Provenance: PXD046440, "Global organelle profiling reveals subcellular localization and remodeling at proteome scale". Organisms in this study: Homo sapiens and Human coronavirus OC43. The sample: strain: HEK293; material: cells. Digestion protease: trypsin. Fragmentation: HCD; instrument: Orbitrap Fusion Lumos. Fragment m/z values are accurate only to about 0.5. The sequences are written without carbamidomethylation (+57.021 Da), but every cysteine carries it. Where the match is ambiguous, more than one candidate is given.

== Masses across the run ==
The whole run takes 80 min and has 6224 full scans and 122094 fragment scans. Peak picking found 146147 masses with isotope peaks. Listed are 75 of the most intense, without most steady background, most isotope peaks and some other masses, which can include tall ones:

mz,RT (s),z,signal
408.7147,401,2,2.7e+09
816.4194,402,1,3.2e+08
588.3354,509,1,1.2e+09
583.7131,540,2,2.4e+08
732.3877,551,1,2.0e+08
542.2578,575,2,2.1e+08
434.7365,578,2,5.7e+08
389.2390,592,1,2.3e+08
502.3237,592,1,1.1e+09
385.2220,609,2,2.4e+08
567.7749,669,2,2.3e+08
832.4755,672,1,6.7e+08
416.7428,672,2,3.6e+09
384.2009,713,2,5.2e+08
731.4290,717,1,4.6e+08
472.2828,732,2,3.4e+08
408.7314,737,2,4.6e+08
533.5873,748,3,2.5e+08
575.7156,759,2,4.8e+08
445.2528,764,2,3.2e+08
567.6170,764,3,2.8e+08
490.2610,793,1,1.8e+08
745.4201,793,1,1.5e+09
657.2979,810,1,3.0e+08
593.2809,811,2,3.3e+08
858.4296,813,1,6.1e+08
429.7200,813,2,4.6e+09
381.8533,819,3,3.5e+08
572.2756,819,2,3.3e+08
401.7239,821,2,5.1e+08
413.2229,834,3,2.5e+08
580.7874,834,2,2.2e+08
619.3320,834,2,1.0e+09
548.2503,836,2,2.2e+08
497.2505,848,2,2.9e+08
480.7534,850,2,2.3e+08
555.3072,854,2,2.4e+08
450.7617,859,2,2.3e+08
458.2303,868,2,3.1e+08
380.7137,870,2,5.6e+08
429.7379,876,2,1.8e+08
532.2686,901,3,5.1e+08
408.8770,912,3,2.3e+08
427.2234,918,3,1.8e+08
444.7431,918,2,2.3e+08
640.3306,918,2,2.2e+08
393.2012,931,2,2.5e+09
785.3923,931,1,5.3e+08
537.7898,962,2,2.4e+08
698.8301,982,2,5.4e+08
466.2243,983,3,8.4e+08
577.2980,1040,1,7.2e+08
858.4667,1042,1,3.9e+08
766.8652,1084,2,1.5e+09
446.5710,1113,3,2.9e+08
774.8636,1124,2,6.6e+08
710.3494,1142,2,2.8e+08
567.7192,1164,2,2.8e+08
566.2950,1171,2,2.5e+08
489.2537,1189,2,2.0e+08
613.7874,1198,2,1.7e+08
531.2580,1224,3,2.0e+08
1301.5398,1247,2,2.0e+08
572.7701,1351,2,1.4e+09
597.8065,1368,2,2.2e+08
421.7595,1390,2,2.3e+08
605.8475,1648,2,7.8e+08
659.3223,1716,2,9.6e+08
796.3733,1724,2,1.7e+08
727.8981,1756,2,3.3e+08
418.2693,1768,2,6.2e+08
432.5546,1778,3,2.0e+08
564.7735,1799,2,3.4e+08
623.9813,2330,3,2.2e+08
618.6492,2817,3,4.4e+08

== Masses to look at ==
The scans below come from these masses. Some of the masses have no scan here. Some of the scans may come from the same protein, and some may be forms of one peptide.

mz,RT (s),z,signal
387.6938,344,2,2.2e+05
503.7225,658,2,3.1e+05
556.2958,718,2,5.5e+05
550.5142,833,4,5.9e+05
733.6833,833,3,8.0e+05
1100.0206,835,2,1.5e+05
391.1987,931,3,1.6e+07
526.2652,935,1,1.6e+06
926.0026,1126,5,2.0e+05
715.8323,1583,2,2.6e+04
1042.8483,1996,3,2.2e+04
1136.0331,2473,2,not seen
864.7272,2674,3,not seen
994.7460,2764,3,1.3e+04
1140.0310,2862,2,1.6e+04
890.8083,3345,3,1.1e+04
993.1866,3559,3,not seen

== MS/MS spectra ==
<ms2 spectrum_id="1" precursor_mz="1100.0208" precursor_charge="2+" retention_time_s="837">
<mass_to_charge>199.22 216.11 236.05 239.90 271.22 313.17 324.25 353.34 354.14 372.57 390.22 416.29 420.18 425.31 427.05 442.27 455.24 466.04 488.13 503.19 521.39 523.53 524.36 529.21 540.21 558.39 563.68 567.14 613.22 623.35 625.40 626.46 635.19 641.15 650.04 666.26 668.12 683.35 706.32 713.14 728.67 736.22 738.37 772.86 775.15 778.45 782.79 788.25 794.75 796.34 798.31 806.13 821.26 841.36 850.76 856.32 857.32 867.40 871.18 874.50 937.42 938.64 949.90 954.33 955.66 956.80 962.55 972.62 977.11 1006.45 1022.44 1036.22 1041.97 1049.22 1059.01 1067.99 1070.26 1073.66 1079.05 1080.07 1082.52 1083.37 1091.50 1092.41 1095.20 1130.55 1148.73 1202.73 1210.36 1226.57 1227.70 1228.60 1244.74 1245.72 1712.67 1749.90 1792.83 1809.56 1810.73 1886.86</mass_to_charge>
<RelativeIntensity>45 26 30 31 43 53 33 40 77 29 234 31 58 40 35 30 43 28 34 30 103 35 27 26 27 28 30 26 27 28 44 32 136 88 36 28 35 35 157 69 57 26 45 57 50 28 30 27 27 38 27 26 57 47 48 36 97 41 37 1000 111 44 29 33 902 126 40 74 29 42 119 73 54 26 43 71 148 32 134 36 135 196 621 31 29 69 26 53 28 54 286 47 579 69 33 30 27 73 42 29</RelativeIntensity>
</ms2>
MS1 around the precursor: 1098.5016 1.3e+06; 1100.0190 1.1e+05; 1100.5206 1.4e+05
Interpretation: RREEEVSGVSDPQPQDAGSR (confidence 0.90)
Source protein: E3 SUMO-protein ligase CBX4 (CBX4, O00257)
Peak identities: 313.17 is b2; 390.22 is y4; 425.31 is b3-NH3; 442.27 is b3; 488.13 is y5-NH3; 683.35 is b5-NH3; 841.36 is y8-NH3; 937.42 is y9-H2O; 955.66 is y9; 956.80 is y9 13C; 1022.44 is y19(2+); 1070.26 is y10; 1091.50 is precursor-H2O(2+); 1226.57 is b11-H2O; 1227.70 is b11-NH3; 1228.60 is b11-NH3 13C; 1244.74 is b11; 1245.72 is b11 13C; 1792.83 is b16-NH3; 1886.86 is y18

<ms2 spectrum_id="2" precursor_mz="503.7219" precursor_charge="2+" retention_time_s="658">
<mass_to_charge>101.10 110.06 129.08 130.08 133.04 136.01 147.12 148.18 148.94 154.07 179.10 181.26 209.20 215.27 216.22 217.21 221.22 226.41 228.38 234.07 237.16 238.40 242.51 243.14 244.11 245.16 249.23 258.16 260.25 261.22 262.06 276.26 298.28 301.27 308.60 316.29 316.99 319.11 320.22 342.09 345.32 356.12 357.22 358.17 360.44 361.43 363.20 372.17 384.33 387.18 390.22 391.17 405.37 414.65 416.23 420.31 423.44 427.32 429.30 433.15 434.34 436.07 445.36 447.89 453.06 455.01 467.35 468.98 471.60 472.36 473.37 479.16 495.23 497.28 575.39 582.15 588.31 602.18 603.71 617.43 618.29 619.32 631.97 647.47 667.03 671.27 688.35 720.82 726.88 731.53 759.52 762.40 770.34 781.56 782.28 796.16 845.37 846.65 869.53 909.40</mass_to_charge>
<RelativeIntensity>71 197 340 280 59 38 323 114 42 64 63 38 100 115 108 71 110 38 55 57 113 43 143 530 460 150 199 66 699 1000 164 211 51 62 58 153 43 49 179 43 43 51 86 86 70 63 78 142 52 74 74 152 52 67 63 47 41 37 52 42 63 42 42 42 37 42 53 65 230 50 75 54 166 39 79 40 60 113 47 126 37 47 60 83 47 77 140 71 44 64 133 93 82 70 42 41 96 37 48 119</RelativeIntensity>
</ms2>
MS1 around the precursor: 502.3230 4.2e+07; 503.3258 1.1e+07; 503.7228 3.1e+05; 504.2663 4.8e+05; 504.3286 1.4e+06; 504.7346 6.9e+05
Interpretation: PM(ox)DLEEEK (confidence 0.90)
Source protein: Calmegin (CLGN, O14967)
Peak identities: 129.08 is y1-H2O; 147.12 is y1; 258.16 is y2-H2O; 276.26 is y2; 342.09 is b3-H2O; 387.18 is y3-H2O; 405.37 is y3; 473.37 is b4; 602.18 is b5; 647.47 is y5; 762.40 is y6; 909.40 is y7

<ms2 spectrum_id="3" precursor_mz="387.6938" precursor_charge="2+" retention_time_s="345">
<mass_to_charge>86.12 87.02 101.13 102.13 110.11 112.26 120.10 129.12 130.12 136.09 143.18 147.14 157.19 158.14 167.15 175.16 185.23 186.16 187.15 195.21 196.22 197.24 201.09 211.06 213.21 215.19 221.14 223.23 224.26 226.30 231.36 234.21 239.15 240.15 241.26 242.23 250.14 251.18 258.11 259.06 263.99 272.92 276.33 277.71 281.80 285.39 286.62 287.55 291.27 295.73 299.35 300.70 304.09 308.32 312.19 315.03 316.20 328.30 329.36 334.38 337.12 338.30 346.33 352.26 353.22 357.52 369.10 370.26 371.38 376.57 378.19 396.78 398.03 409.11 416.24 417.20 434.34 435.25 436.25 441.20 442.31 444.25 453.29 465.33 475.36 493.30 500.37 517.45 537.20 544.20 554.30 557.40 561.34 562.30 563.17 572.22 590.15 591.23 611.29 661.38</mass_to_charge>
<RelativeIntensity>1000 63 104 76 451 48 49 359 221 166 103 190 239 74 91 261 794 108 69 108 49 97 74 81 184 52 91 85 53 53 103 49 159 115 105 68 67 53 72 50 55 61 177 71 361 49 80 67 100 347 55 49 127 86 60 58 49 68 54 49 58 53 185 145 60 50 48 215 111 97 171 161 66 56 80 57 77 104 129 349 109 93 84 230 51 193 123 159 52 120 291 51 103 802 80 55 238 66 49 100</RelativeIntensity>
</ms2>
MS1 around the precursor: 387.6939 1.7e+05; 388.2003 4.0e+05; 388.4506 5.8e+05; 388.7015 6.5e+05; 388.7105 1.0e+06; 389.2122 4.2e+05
Interpretation: LAPGCEK (confidence 0.99)
Source protein: Tyrosine-protein kinase Tec (TEC, P42680)
Peak identities: 129.12 is y1-H2O; 147.14 is y1; 157.19 is a2; 167.15 is b2-H2O; 185.23 is b2; 276.33 is y2; 295.73 is y5(2+); 436.25 is y3; 493.30 is y4; 590.15 is y5; 591.23 is y5 13C; 661.38 is y6

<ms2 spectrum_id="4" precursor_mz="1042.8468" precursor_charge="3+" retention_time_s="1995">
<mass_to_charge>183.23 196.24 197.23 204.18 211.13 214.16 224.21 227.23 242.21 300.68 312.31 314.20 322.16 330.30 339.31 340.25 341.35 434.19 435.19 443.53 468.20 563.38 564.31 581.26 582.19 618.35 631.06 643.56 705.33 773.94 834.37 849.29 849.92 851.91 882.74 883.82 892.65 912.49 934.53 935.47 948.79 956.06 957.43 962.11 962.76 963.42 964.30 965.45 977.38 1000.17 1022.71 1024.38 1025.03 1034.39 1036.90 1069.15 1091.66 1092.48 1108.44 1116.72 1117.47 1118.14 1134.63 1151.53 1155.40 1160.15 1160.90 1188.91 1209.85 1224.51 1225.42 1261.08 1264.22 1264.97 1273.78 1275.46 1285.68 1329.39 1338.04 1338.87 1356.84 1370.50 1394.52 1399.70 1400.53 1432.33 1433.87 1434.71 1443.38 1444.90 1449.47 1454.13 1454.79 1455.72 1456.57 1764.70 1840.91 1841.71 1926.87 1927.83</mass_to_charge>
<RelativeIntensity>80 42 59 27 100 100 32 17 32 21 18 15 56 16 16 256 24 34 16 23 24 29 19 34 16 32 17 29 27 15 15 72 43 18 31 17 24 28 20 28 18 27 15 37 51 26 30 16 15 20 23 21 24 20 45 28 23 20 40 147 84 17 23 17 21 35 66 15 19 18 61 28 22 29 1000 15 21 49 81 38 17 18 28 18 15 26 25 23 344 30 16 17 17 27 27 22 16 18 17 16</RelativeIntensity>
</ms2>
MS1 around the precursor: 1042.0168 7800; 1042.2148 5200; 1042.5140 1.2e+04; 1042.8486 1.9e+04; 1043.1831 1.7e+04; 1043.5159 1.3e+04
Interpretation: QLPLEPESPSGQVGPRPAPPQ(deam)EESPSSEAK (confidence 0.40); or QLPLEPESPSGQ(deam)VGPRPAPPQEESPSSEAK (confidence 0.35)
Too few site-determining ions to place the modification firmly.
Source protein: MAP7 domain-containing protein 1 (MAP7D1, Q3KQU3), if the peptide is right
Peak identities (top candidate): 214.16 is a2; 224.21 is b2-H2O; 242.21 is b2; 322.16 is b3-NH3; 563.38 is b5-H2O; 581.26 is b5; 582.19 is b5 13C; 618.35 is y6; 705.33 is y7; 963.42 is y9; 1025.03 is y20(2+); 1036.90 is precursor-H2O(3+); 1116.72 is y22(2+); 1160.90 is y23(2+); 1225.42 is y24(2+); 1273.78 is y25(2+); 1338.04 is y26(2+); 1443.38 is y28(2+); 1764.70 is y17; 1840.91 is b18; 1841.71 is b18 13C

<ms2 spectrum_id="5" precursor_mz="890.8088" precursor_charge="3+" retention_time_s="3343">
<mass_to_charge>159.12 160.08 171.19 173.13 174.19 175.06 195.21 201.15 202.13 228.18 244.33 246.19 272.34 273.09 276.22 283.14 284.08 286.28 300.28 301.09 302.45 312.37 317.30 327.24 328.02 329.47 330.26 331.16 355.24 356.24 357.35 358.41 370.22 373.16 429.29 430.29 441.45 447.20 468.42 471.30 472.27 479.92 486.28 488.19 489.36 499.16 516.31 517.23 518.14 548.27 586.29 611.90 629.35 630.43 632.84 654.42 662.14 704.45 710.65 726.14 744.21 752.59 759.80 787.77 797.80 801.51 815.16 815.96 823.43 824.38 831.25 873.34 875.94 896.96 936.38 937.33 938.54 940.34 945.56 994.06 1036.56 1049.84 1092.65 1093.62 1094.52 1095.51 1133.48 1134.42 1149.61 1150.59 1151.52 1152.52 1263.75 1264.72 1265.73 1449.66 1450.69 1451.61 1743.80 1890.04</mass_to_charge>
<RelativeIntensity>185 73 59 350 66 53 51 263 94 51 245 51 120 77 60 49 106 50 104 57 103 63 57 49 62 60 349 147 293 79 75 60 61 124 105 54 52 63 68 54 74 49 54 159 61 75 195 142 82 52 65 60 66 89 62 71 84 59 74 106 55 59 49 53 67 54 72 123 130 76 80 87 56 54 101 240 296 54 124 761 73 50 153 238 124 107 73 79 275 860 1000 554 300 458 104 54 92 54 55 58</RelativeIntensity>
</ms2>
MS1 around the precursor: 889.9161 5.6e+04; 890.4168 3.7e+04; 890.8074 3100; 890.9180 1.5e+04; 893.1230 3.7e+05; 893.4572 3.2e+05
Interpretation: SLTALPTPPPPVHLDYN(deam)SDSPLLPK (confidence 0.25)
Source protein: Peroxisome assembly protein 12 (PEX12, O00623), if the peptide is right
Peak identities: 173.13 is a2; 201.15 is b2; 244.33 is y2; 284.08 is b3-H2O or y5(2+); 355.24 is b4-H2O; 356.24 is b4-H2O 13C; 373.16 is b4; 468.42 is b5-H2O; 486.28 is b5; 586.29 is b12(2+); 654.42 is y6; 896.96 is y16(2+); 945.56 is y17(2+); 994.06 is y18(2+); 1134.42 is y10; 1149.61 is y21(2+); 1890.04 is y17

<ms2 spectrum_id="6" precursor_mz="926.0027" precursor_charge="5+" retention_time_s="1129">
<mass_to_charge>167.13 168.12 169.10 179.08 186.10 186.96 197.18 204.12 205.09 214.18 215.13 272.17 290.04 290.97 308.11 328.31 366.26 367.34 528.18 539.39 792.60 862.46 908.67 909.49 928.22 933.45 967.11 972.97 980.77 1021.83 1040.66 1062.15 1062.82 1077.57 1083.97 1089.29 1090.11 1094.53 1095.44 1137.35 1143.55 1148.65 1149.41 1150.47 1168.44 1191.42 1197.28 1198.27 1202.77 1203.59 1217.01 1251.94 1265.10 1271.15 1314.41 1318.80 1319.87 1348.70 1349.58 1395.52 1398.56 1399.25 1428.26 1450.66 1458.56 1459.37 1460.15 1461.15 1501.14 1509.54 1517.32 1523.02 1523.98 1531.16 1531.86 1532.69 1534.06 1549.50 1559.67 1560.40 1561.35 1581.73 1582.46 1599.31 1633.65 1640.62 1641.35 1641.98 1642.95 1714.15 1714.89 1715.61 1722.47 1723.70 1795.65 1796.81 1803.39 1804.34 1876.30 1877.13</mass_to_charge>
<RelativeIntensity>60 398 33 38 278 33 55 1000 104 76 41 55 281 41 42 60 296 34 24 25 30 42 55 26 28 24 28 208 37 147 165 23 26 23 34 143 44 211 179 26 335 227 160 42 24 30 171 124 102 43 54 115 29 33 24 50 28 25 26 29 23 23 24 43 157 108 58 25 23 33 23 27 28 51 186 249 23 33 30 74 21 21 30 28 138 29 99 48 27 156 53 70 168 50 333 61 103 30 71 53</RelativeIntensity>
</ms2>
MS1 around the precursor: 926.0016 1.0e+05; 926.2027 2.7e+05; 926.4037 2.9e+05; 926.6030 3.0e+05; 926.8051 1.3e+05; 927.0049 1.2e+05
Interpretation: unidentified

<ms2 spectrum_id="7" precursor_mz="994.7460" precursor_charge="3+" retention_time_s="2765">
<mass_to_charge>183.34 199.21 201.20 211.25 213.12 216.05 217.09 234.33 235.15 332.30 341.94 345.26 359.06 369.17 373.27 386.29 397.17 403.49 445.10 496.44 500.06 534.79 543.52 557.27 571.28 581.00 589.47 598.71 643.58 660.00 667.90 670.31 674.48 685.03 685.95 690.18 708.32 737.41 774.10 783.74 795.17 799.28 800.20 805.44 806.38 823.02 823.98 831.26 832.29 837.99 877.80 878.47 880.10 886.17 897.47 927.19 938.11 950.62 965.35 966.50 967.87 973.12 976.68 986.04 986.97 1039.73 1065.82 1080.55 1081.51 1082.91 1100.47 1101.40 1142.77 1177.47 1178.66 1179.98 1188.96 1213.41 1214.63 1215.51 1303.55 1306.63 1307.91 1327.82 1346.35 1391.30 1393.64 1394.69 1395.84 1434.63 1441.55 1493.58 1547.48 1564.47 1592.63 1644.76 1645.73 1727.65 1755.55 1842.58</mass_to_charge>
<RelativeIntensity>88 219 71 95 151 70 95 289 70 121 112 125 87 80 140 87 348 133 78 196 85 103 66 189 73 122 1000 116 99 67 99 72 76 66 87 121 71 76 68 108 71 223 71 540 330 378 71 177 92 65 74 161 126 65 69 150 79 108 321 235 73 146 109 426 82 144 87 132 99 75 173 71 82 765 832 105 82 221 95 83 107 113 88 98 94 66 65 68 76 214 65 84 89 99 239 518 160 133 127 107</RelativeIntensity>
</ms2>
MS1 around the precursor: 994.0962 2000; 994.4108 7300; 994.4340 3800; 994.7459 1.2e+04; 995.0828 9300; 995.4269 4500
Interpretation: DGDPDSQEQQLLDFSEPDCPSSSANSR at M+1 (confidence 0.75); or DGDPDSQEQ(deam)QLLDFSEPDCPSSSANSR (confidence 0.10)
Source protein: Transcription factor E2F7 (E2F7, Q96AV8)
Peak identities (top candidate): 359.06 is y3-NH3; 403.49 is y8(2+); 500.06 is b5; 589.47 is y11(2+); 708.32 is y7; 795.17 is b14(2+); 805.44 is y8; 806.38 is y8 13C; 965.35 is y9; 966.50 is y9 13C; 1080.55 is y10; 1081.51 is y10 13C; 1100.47 is b10; 1101.40 is b10 13C; 1177.47 is y11; 1213.41 is b11; 1303.55 is b24(2+); 1306.63 is y12; 1393.64 is y13; 1394.69 is y13 13C; 1441.55 is b13

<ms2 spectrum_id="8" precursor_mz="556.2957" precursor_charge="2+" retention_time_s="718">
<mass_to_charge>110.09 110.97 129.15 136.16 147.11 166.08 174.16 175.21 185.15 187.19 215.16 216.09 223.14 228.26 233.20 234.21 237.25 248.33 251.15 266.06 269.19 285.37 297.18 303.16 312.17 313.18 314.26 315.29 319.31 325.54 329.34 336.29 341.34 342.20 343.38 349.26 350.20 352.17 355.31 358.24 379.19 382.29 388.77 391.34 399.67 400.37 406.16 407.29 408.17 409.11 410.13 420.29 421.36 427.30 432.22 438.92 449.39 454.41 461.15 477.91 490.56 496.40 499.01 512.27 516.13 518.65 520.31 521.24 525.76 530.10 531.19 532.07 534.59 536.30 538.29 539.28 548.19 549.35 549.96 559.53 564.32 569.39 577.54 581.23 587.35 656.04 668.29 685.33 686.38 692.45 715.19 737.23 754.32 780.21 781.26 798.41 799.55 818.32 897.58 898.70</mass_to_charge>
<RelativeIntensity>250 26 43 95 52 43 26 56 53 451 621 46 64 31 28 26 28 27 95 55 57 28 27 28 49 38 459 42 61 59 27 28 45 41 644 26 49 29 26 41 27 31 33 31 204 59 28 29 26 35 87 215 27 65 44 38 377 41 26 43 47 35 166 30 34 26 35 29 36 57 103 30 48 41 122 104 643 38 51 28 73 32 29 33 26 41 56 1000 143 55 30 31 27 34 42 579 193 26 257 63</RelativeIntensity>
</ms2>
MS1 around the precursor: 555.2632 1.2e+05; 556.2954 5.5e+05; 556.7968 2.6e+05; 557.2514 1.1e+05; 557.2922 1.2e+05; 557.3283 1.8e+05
Interpretation: DVVLHQTSGR (confidence 0.99)
Source protein: KICSTOR complex protein ITFG2 (ITFG2, Q969R8)
Peak identities: 110.09 is H immonium; 175.21 is y1; 187.19 is a2; 215.16 is b2; 314.26 is b3; 319.31 is y3; 343.38 is y6(2+); 399.67 is y7(2+); 420.29 is y4; 421.36 is y4 13C; 427.30 is b4; 449.39 is y8(2+); 499.01 is y9(2+); 548.19 is y5; 549.35 is y5 13C; 564.32 is b5; 685.33 is y6; 686.38 is y6 13C; 692.45 is b6; 798.41 is y7; 799.55 is y7 13C; 897.58 is y8; 898.70 is y8 13C

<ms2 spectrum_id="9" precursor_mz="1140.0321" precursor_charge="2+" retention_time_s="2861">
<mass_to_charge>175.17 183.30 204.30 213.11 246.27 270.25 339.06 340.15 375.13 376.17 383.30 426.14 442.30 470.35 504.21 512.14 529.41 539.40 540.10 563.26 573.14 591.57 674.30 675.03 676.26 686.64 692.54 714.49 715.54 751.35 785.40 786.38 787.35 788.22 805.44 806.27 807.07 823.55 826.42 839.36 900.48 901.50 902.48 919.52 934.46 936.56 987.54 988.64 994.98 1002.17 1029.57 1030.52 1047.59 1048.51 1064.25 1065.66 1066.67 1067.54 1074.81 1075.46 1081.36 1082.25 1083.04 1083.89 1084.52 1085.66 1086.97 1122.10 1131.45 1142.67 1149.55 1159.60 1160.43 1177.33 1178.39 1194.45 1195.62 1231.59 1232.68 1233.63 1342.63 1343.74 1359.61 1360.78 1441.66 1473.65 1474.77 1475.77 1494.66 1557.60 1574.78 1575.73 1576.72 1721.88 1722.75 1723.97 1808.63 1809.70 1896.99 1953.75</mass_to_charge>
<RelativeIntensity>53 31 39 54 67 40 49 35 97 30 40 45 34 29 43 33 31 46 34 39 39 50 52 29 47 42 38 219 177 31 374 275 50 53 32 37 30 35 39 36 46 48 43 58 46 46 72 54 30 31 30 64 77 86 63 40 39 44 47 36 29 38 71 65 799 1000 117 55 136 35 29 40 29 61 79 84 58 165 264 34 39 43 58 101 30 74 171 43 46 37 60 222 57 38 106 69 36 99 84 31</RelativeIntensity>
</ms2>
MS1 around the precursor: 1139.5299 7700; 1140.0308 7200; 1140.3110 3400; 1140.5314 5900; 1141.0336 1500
Interpretation: LPDGSSFTNQFPSDAPLEEAR at M+1 (confidence 0.55); or LPDGSSFTNQ(deam)FPSDAPLEEAR (confidence 0.25); or LPDGSSFTN(deam)QFPSDAPLEEAR (confidence 0.05)
Source protein: UBX domain-containing protein 4 (UBXN4, Q92575)
Peak identities (top candidate): 175.17 is y1; 246.27 is y2; 375.13 is y3; 376.17 is y3 13C; 383.30 is b4; 442.30 is a5; 470.35 is b5; 504.21 is y4; 676.26 is a7; 714.49 is y6; 785.40 is y7; 805.44 is b8; 900.48 is y8; 901.50 is b9-H2O; 919.52 is b9; 987.54 is y9; 988.64 is y9 13C; 1029.57 is b10-H2O; 1030.52 is b10-NH3; 1047.59 is b10; 1067.54 is y10-NH3; 1083.04 is y20(2+); 1084.52 is y10; 1131.45 is precursor-NH3(2+); 1194.45 is b11; 1195.62 is b11 13C; 1231.59 is y11; 1342.63 is y12-NH3; 1359.61 is y12; 1360.78 is b13-H2O; 1473.65 is y13; 1574.78 is y14; 1721.88 is y15

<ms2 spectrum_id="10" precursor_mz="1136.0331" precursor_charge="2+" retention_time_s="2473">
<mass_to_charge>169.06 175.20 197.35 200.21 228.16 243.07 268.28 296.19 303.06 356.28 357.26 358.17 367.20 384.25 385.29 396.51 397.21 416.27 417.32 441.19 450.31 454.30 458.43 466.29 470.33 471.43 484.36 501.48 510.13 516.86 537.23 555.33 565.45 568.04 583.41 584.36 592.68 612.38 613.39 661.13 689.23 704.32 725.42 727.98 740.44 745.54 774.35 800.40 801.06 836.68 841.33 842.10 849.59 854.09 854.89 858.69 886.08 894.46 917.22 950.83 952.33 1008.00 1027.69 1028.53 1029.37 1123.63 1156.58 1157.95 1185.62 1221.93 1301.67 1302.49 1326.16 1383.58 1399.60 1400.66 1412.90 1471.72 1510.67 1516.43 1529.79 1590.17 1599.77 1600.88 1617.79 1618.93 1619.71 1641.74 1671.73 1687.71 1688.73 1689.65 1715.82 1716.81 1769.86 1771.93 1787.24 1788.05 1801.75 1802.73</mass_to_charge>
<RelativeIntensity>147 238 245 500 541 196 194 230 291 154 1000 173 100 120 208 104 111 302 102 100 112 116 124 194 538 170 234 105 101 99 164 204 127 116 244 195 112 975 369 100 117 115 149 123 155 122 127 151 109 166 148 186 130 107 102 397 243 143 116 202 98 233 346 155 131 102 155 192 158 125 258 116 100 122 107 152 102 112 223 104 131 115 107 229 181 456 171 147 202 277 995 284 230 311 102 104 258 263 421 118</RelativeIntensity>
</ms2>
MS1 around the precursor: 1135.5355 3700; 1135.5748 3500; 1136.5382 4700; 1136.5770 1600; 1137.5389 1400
Interpretation: NIELICQEN(deam)EGENDPVLQR (confidence 0.60); or NIELICQ(deam)ENEGENDPVLQR (confidence 0.30)
Too few site-determining ions to place the modification firmly.
Source protein: Microtubule-associated protein RP/EB family member 1 (MAPRE1, Q15691)
Peak identities (top candidate): 175.20 is y1; 200.21 is a2; 228.16 is b2; 357.26 is b3; 358.17 is b3 13C; 416.27 is y3; 417.32 is y3 13C; 470.33 is b4; 471.43 is b4 13C; 555.33 is a5; 565.45 is b5-H2O; 583.41 is b5; 612.38 is y5; 613.39 is y5 13C; 725.42 is b6-H2O; 1027.69 is y9; 1028.53 is y9 13C; 1156.58 is y10; 1301.67 is b11; 1302.49 is b11 13C; 1400.66 is y12; 1510.67 is y13-H2O; 1641.74 is b14-H2O; 1671.73 is y14-NH3; 1688.73 is y14; 1689.65 is y14 13C; 1801.75 is y15; 1802.73 is y15 13C

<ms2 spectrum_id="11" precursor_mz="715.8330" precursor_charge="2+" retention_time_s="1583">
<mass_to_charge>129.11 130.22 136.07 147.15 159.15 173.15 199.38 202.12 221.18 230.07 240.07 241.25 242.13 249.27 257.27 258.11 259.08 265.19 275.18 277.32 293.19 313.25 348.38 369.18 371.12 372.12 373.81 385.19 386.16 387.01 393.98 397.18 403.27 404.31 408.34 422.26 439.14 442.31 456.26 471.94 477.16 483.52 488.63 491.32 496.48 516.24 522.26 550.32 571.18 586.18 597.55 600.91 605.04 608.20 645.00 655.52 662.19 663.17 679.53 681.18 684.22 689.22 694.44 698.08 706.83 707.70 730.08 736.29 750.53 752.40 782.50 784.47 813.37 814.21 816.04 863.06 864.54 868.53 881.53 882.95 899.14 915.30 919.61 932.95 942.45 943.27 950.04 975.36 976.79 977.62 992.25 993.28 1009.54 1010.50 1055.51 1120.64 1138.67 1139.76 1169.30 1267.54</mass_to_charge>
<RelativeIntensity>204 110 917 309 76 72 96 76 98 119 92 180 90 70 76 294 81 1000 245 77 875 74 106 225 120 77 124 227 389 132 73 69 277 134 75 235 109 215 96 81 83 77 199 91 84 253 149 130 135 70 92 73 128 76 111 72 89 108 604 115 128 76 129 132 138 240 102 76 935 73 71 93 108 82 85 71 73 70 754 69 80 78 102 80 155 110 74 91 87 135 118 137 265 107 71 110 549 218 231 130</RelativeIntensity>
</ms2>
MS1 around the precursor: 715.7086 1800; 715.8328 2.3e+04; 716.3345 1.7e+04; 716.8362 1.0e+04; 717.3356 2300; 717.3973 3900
Interpretation: YEEQMAYLQQK (confidence 0.99)
Source protein: Transcription factor E2F7 (E2F7, Q96AV8)
Peak identities: 147.15 is y1; 257.27 is y2-H2O; 265.19 is a2; 275.18 is b2-H2O or y2; 293.19 is b2; 403.27 is y3; 422.26 is b3; 516.24 is y4; 522.26 is a4; 550.32 is b4; 679.53 is y5; 681.18 is b5; 706.83 is precursor-H2O(2+); 750.53 is y6; 752.40 is b6; 864.54 is y7-NH3; 881.53 is y7; 915.30 is b7; 1009.54 is y8; 1120.64 is y9-H2O; 1138.67 is y9; 1139.76 is y9 13C; 1267.54 is y10 or b10-NH3

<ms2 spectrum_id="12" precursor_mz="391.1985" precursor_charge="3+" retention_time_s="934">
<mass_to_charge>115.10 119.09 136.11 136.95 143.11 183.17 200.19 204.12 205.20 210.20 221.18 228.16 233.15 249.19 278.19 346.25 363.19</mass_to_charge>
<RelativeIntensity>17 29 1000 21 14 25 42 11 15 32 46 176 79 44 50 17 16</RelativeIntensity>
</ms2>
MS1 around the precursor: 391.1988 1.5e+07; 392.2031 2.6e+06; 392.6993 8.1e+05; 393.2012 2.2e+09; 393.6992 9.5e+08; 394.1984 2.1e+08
Interpretation: SPSAVAMQAGPR (confidence 0.60)
Source protein: Histone acetyltransferase KAT6A (KAT6A, Q92794), if the peptide is right
Peak identities: -

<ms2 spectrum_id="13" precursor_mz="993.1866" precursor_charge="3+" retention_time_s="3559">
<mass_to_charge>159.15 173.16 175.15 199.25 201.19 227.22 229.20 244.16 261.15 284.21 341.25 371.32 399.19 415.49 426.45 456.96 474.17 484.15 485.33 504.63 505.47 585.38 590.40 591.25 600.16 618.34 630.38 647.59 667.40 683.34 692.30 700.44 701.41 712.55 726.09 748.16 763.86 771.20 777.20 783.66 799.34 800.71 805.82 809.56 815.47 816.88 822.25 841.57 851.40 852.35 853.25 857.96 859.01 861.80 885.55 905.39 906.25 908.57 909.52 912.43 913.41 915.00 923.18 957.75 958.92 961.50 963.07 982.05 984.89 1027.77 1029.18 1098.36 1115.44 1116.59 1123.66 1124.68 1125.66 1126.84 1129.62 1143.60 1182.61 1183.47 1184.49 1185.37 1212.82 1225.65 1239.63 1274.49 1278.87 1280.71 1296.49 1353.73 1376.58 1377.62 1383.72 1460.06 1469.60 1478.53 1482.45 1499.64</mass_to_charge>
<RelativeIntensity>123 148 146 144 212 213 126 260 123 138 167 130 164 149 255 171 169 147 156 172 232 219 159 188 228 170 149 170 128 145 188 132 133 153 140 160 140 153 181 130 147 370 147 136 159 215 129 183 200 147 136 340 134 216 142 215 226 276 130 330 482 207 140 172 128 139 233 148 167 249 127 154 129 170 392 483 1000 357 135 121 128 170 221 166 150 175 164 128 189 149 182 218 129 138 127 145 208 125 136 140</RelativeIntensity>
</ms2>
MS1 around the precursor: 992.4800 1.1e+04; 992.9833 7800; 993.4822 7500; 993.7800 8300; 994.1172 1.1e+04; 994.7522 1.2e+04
Interpretation: LLETKPEYHSLLQELGVDPDDLPVTR (confidence 0.99)
Source protein: KICSTOR complex protein ITFG2 (ITFG2, Q969R8)
Peak identities: 175.15 is y1; 199.25 is a2; 227.22 is b2; 456.96 is y8(2+); 585.38 is y5 or b5; 700.44 is y6; 777.20 is b13(2+); 815.47 is y7; 841.57 is b14(2+); 912.43 is y8

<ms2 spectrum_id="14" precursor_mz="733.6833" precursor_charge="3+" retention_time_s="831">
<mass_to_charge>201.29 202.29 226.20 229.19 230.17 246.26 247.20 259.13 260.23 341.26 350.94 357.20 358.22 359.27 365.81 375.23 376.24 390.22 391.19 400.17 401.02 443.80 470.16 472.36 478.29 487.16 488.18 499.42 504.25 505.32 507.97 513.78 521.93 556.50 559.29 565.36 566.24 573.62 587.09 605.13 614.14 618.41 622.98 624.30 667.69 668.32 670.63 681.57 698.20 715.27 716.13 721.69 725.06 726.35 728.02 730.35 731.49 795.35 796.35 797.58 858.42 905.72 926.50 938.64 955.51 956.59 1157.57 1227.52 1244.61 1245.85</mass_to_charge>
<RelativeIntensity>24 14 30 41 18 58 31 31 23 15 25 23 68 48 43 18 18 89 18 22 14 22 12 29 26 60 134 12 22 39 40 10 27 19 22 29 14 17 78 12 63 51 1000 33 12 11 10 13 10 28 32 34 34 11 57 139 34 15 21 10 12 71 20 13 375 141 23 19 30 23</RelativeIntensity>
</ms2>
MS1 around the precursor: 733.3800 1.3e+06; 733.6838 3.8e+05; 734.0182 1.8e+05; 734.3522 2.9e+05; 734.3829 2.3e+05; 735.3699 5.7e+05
Same neutral mass as scan 1, at another charge and at about the same time. Shared peaks include scan 1's b11, y4 and y9.
Interpretation: RREEEVSGVSDPQPQDAGSR (confidence 0.99)
Source protein: E3 SUMO-protein ligase CBX4 (CBX4, O00257)
Peak identities: 350.94 is b5(2+); 365.81 is y7(2+); 390.22 is y4; 391.19 is y4 13C; 443.80 is b7(2+); 472.36 is b8(2+); 478.29 is y9(2+); 487.16 is y5-H2O; 488.18 is y5-NH3; 505.32 is y5; 521.93 is b9(2+); 565.36 is b10(2+); 622.98 is b11(2+); 730.35 is y7; 731.49 is y7 13C; 905.72 is b16(2+); 955.51 is y9; 956.59 is y9 13C; 1157.57 is y11; 1244.61 is b11

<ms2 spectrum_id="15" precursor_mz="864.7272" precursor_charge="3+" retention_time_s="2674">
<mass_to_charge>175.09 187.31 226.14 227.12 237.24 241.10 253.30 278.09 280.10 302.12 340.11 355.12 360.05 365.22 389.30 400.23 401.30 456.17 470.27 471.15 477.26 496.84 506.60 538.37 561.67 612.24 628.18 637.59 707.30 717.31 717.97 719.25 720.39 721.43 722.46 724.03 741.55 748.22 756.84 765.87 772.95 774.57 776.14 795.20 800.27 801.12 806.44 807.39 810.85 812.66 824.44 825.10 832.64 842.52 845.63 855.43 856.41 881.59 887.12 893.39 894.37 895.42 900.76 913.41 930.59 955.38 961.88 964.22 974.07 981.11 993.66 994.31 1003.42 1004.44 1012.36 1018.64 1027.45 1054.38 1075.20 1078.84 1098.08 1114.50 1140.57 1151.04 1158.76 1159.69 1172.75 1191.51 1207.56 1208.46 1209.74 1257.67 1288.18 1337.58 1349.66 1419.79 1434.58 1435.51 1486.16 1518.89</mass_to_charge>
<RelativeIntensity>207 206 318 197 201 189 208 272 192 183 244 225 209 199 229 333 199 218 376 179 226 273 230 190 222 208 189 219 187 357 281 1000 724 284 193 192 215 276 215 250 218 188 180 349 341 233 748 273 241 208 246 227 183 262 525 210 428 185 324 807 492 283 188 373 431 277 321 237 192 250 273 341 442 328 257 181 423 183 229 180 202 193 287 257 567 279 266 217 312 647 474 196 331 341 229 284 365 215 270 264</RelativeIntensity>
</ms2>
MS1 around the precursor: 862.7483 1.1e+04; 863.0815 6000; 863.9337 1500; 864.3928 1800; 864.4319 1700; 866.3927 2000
Interpretation: DHFLGPQESFPEENASSPFTQAR at M+1 (confidence 0.60); or DHFLGPQESFPEEN(deam)ASSPFTQAR (confidence 0.15)
Source protein: Protein unc-13 homolog B (UNC13B, O14795), if the peptide is right
Peak identities (top candidate): 175.09 is y1; 400.23 is b3; 628.18 is b11(2+); 717.31 is y13(2+); 719.25 is y6; 795.20 is b7; 806.44 is y7; 807.39 is y7 13C; 893.39 is y8; 894.37 is y8 13C; 1140.57 is b10-H2O; 1158.76 is b10; 1159.69 is b10 13C; 1207.56 is y11

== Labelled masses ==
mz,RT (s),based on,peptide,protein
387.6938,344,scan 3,LAPGCEK,TEC
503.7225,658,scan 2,PM(ox)DLEEEK,CLGN
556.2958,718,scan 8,DVVLHQTSGR,ITFG2
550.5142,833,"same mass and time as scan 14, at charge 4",RREEEVSGVSDPQPQDAGSR,CBX4
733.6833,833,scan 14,RREEEVSGVSDPQPQDAGSR,CBX4
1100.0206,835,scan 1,RREEEVSGVSDPQPQDAGSR,CBX4
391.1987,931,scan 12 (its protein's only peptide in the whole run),SPSAVAMQAGPR (uncertain),"KAT6A, if the peptide is right (rests on one peptide)"
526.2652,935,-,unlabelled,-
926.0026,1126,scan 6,unlabelled,-
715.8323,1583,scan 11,YEEQMAYLQQK,E2F7
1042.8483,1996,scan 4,QLPLEPESPSGQVGPRPAPPQ(deam)EESPSSEAK (only a guess),"MAP7D1, if the peptide is right"
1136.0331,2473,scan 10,NIELICQEN(deam)EGENDPVLQR (site uncertain),MAPRE1
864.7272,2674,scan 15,DHFLGPQESFPEENASSPFTQAR at M+1 (uncertain),"UNC13B, if the peptide is right"
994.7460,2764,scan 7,DGDPDSQEQQLLDFSEPDCPSSSANSR at M+1 (modification uncertain),E2F7
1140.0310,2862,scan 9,LPDGSSFTNQFPSDAPLEEAR at M+1 (modification uncertain),UBXN4
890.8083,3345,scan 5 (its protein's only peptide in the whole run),SLTALPTPPPPVHLDYN(deam)SDSPLLPK (only a guess),"PEX12, if the peptide is right (rests on one peptide)"
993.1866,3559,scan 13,LLETKPEYHSLLQELGVDPDDLPVTR,ITFG2

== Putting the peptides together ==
- Scans 7 and 11: 2 peptides of Transcription factor E2F7 (E2F7, Q96AV8). These scans cover residues 231-241 and 256-282 of its 911 residues.
- Scans 8 and 13: 2 peptides of KICSTOR complex protein ITFG2 (ITFG2, Q969R8). These scans cover residues 239-248 and 397-422 of its 447 residues.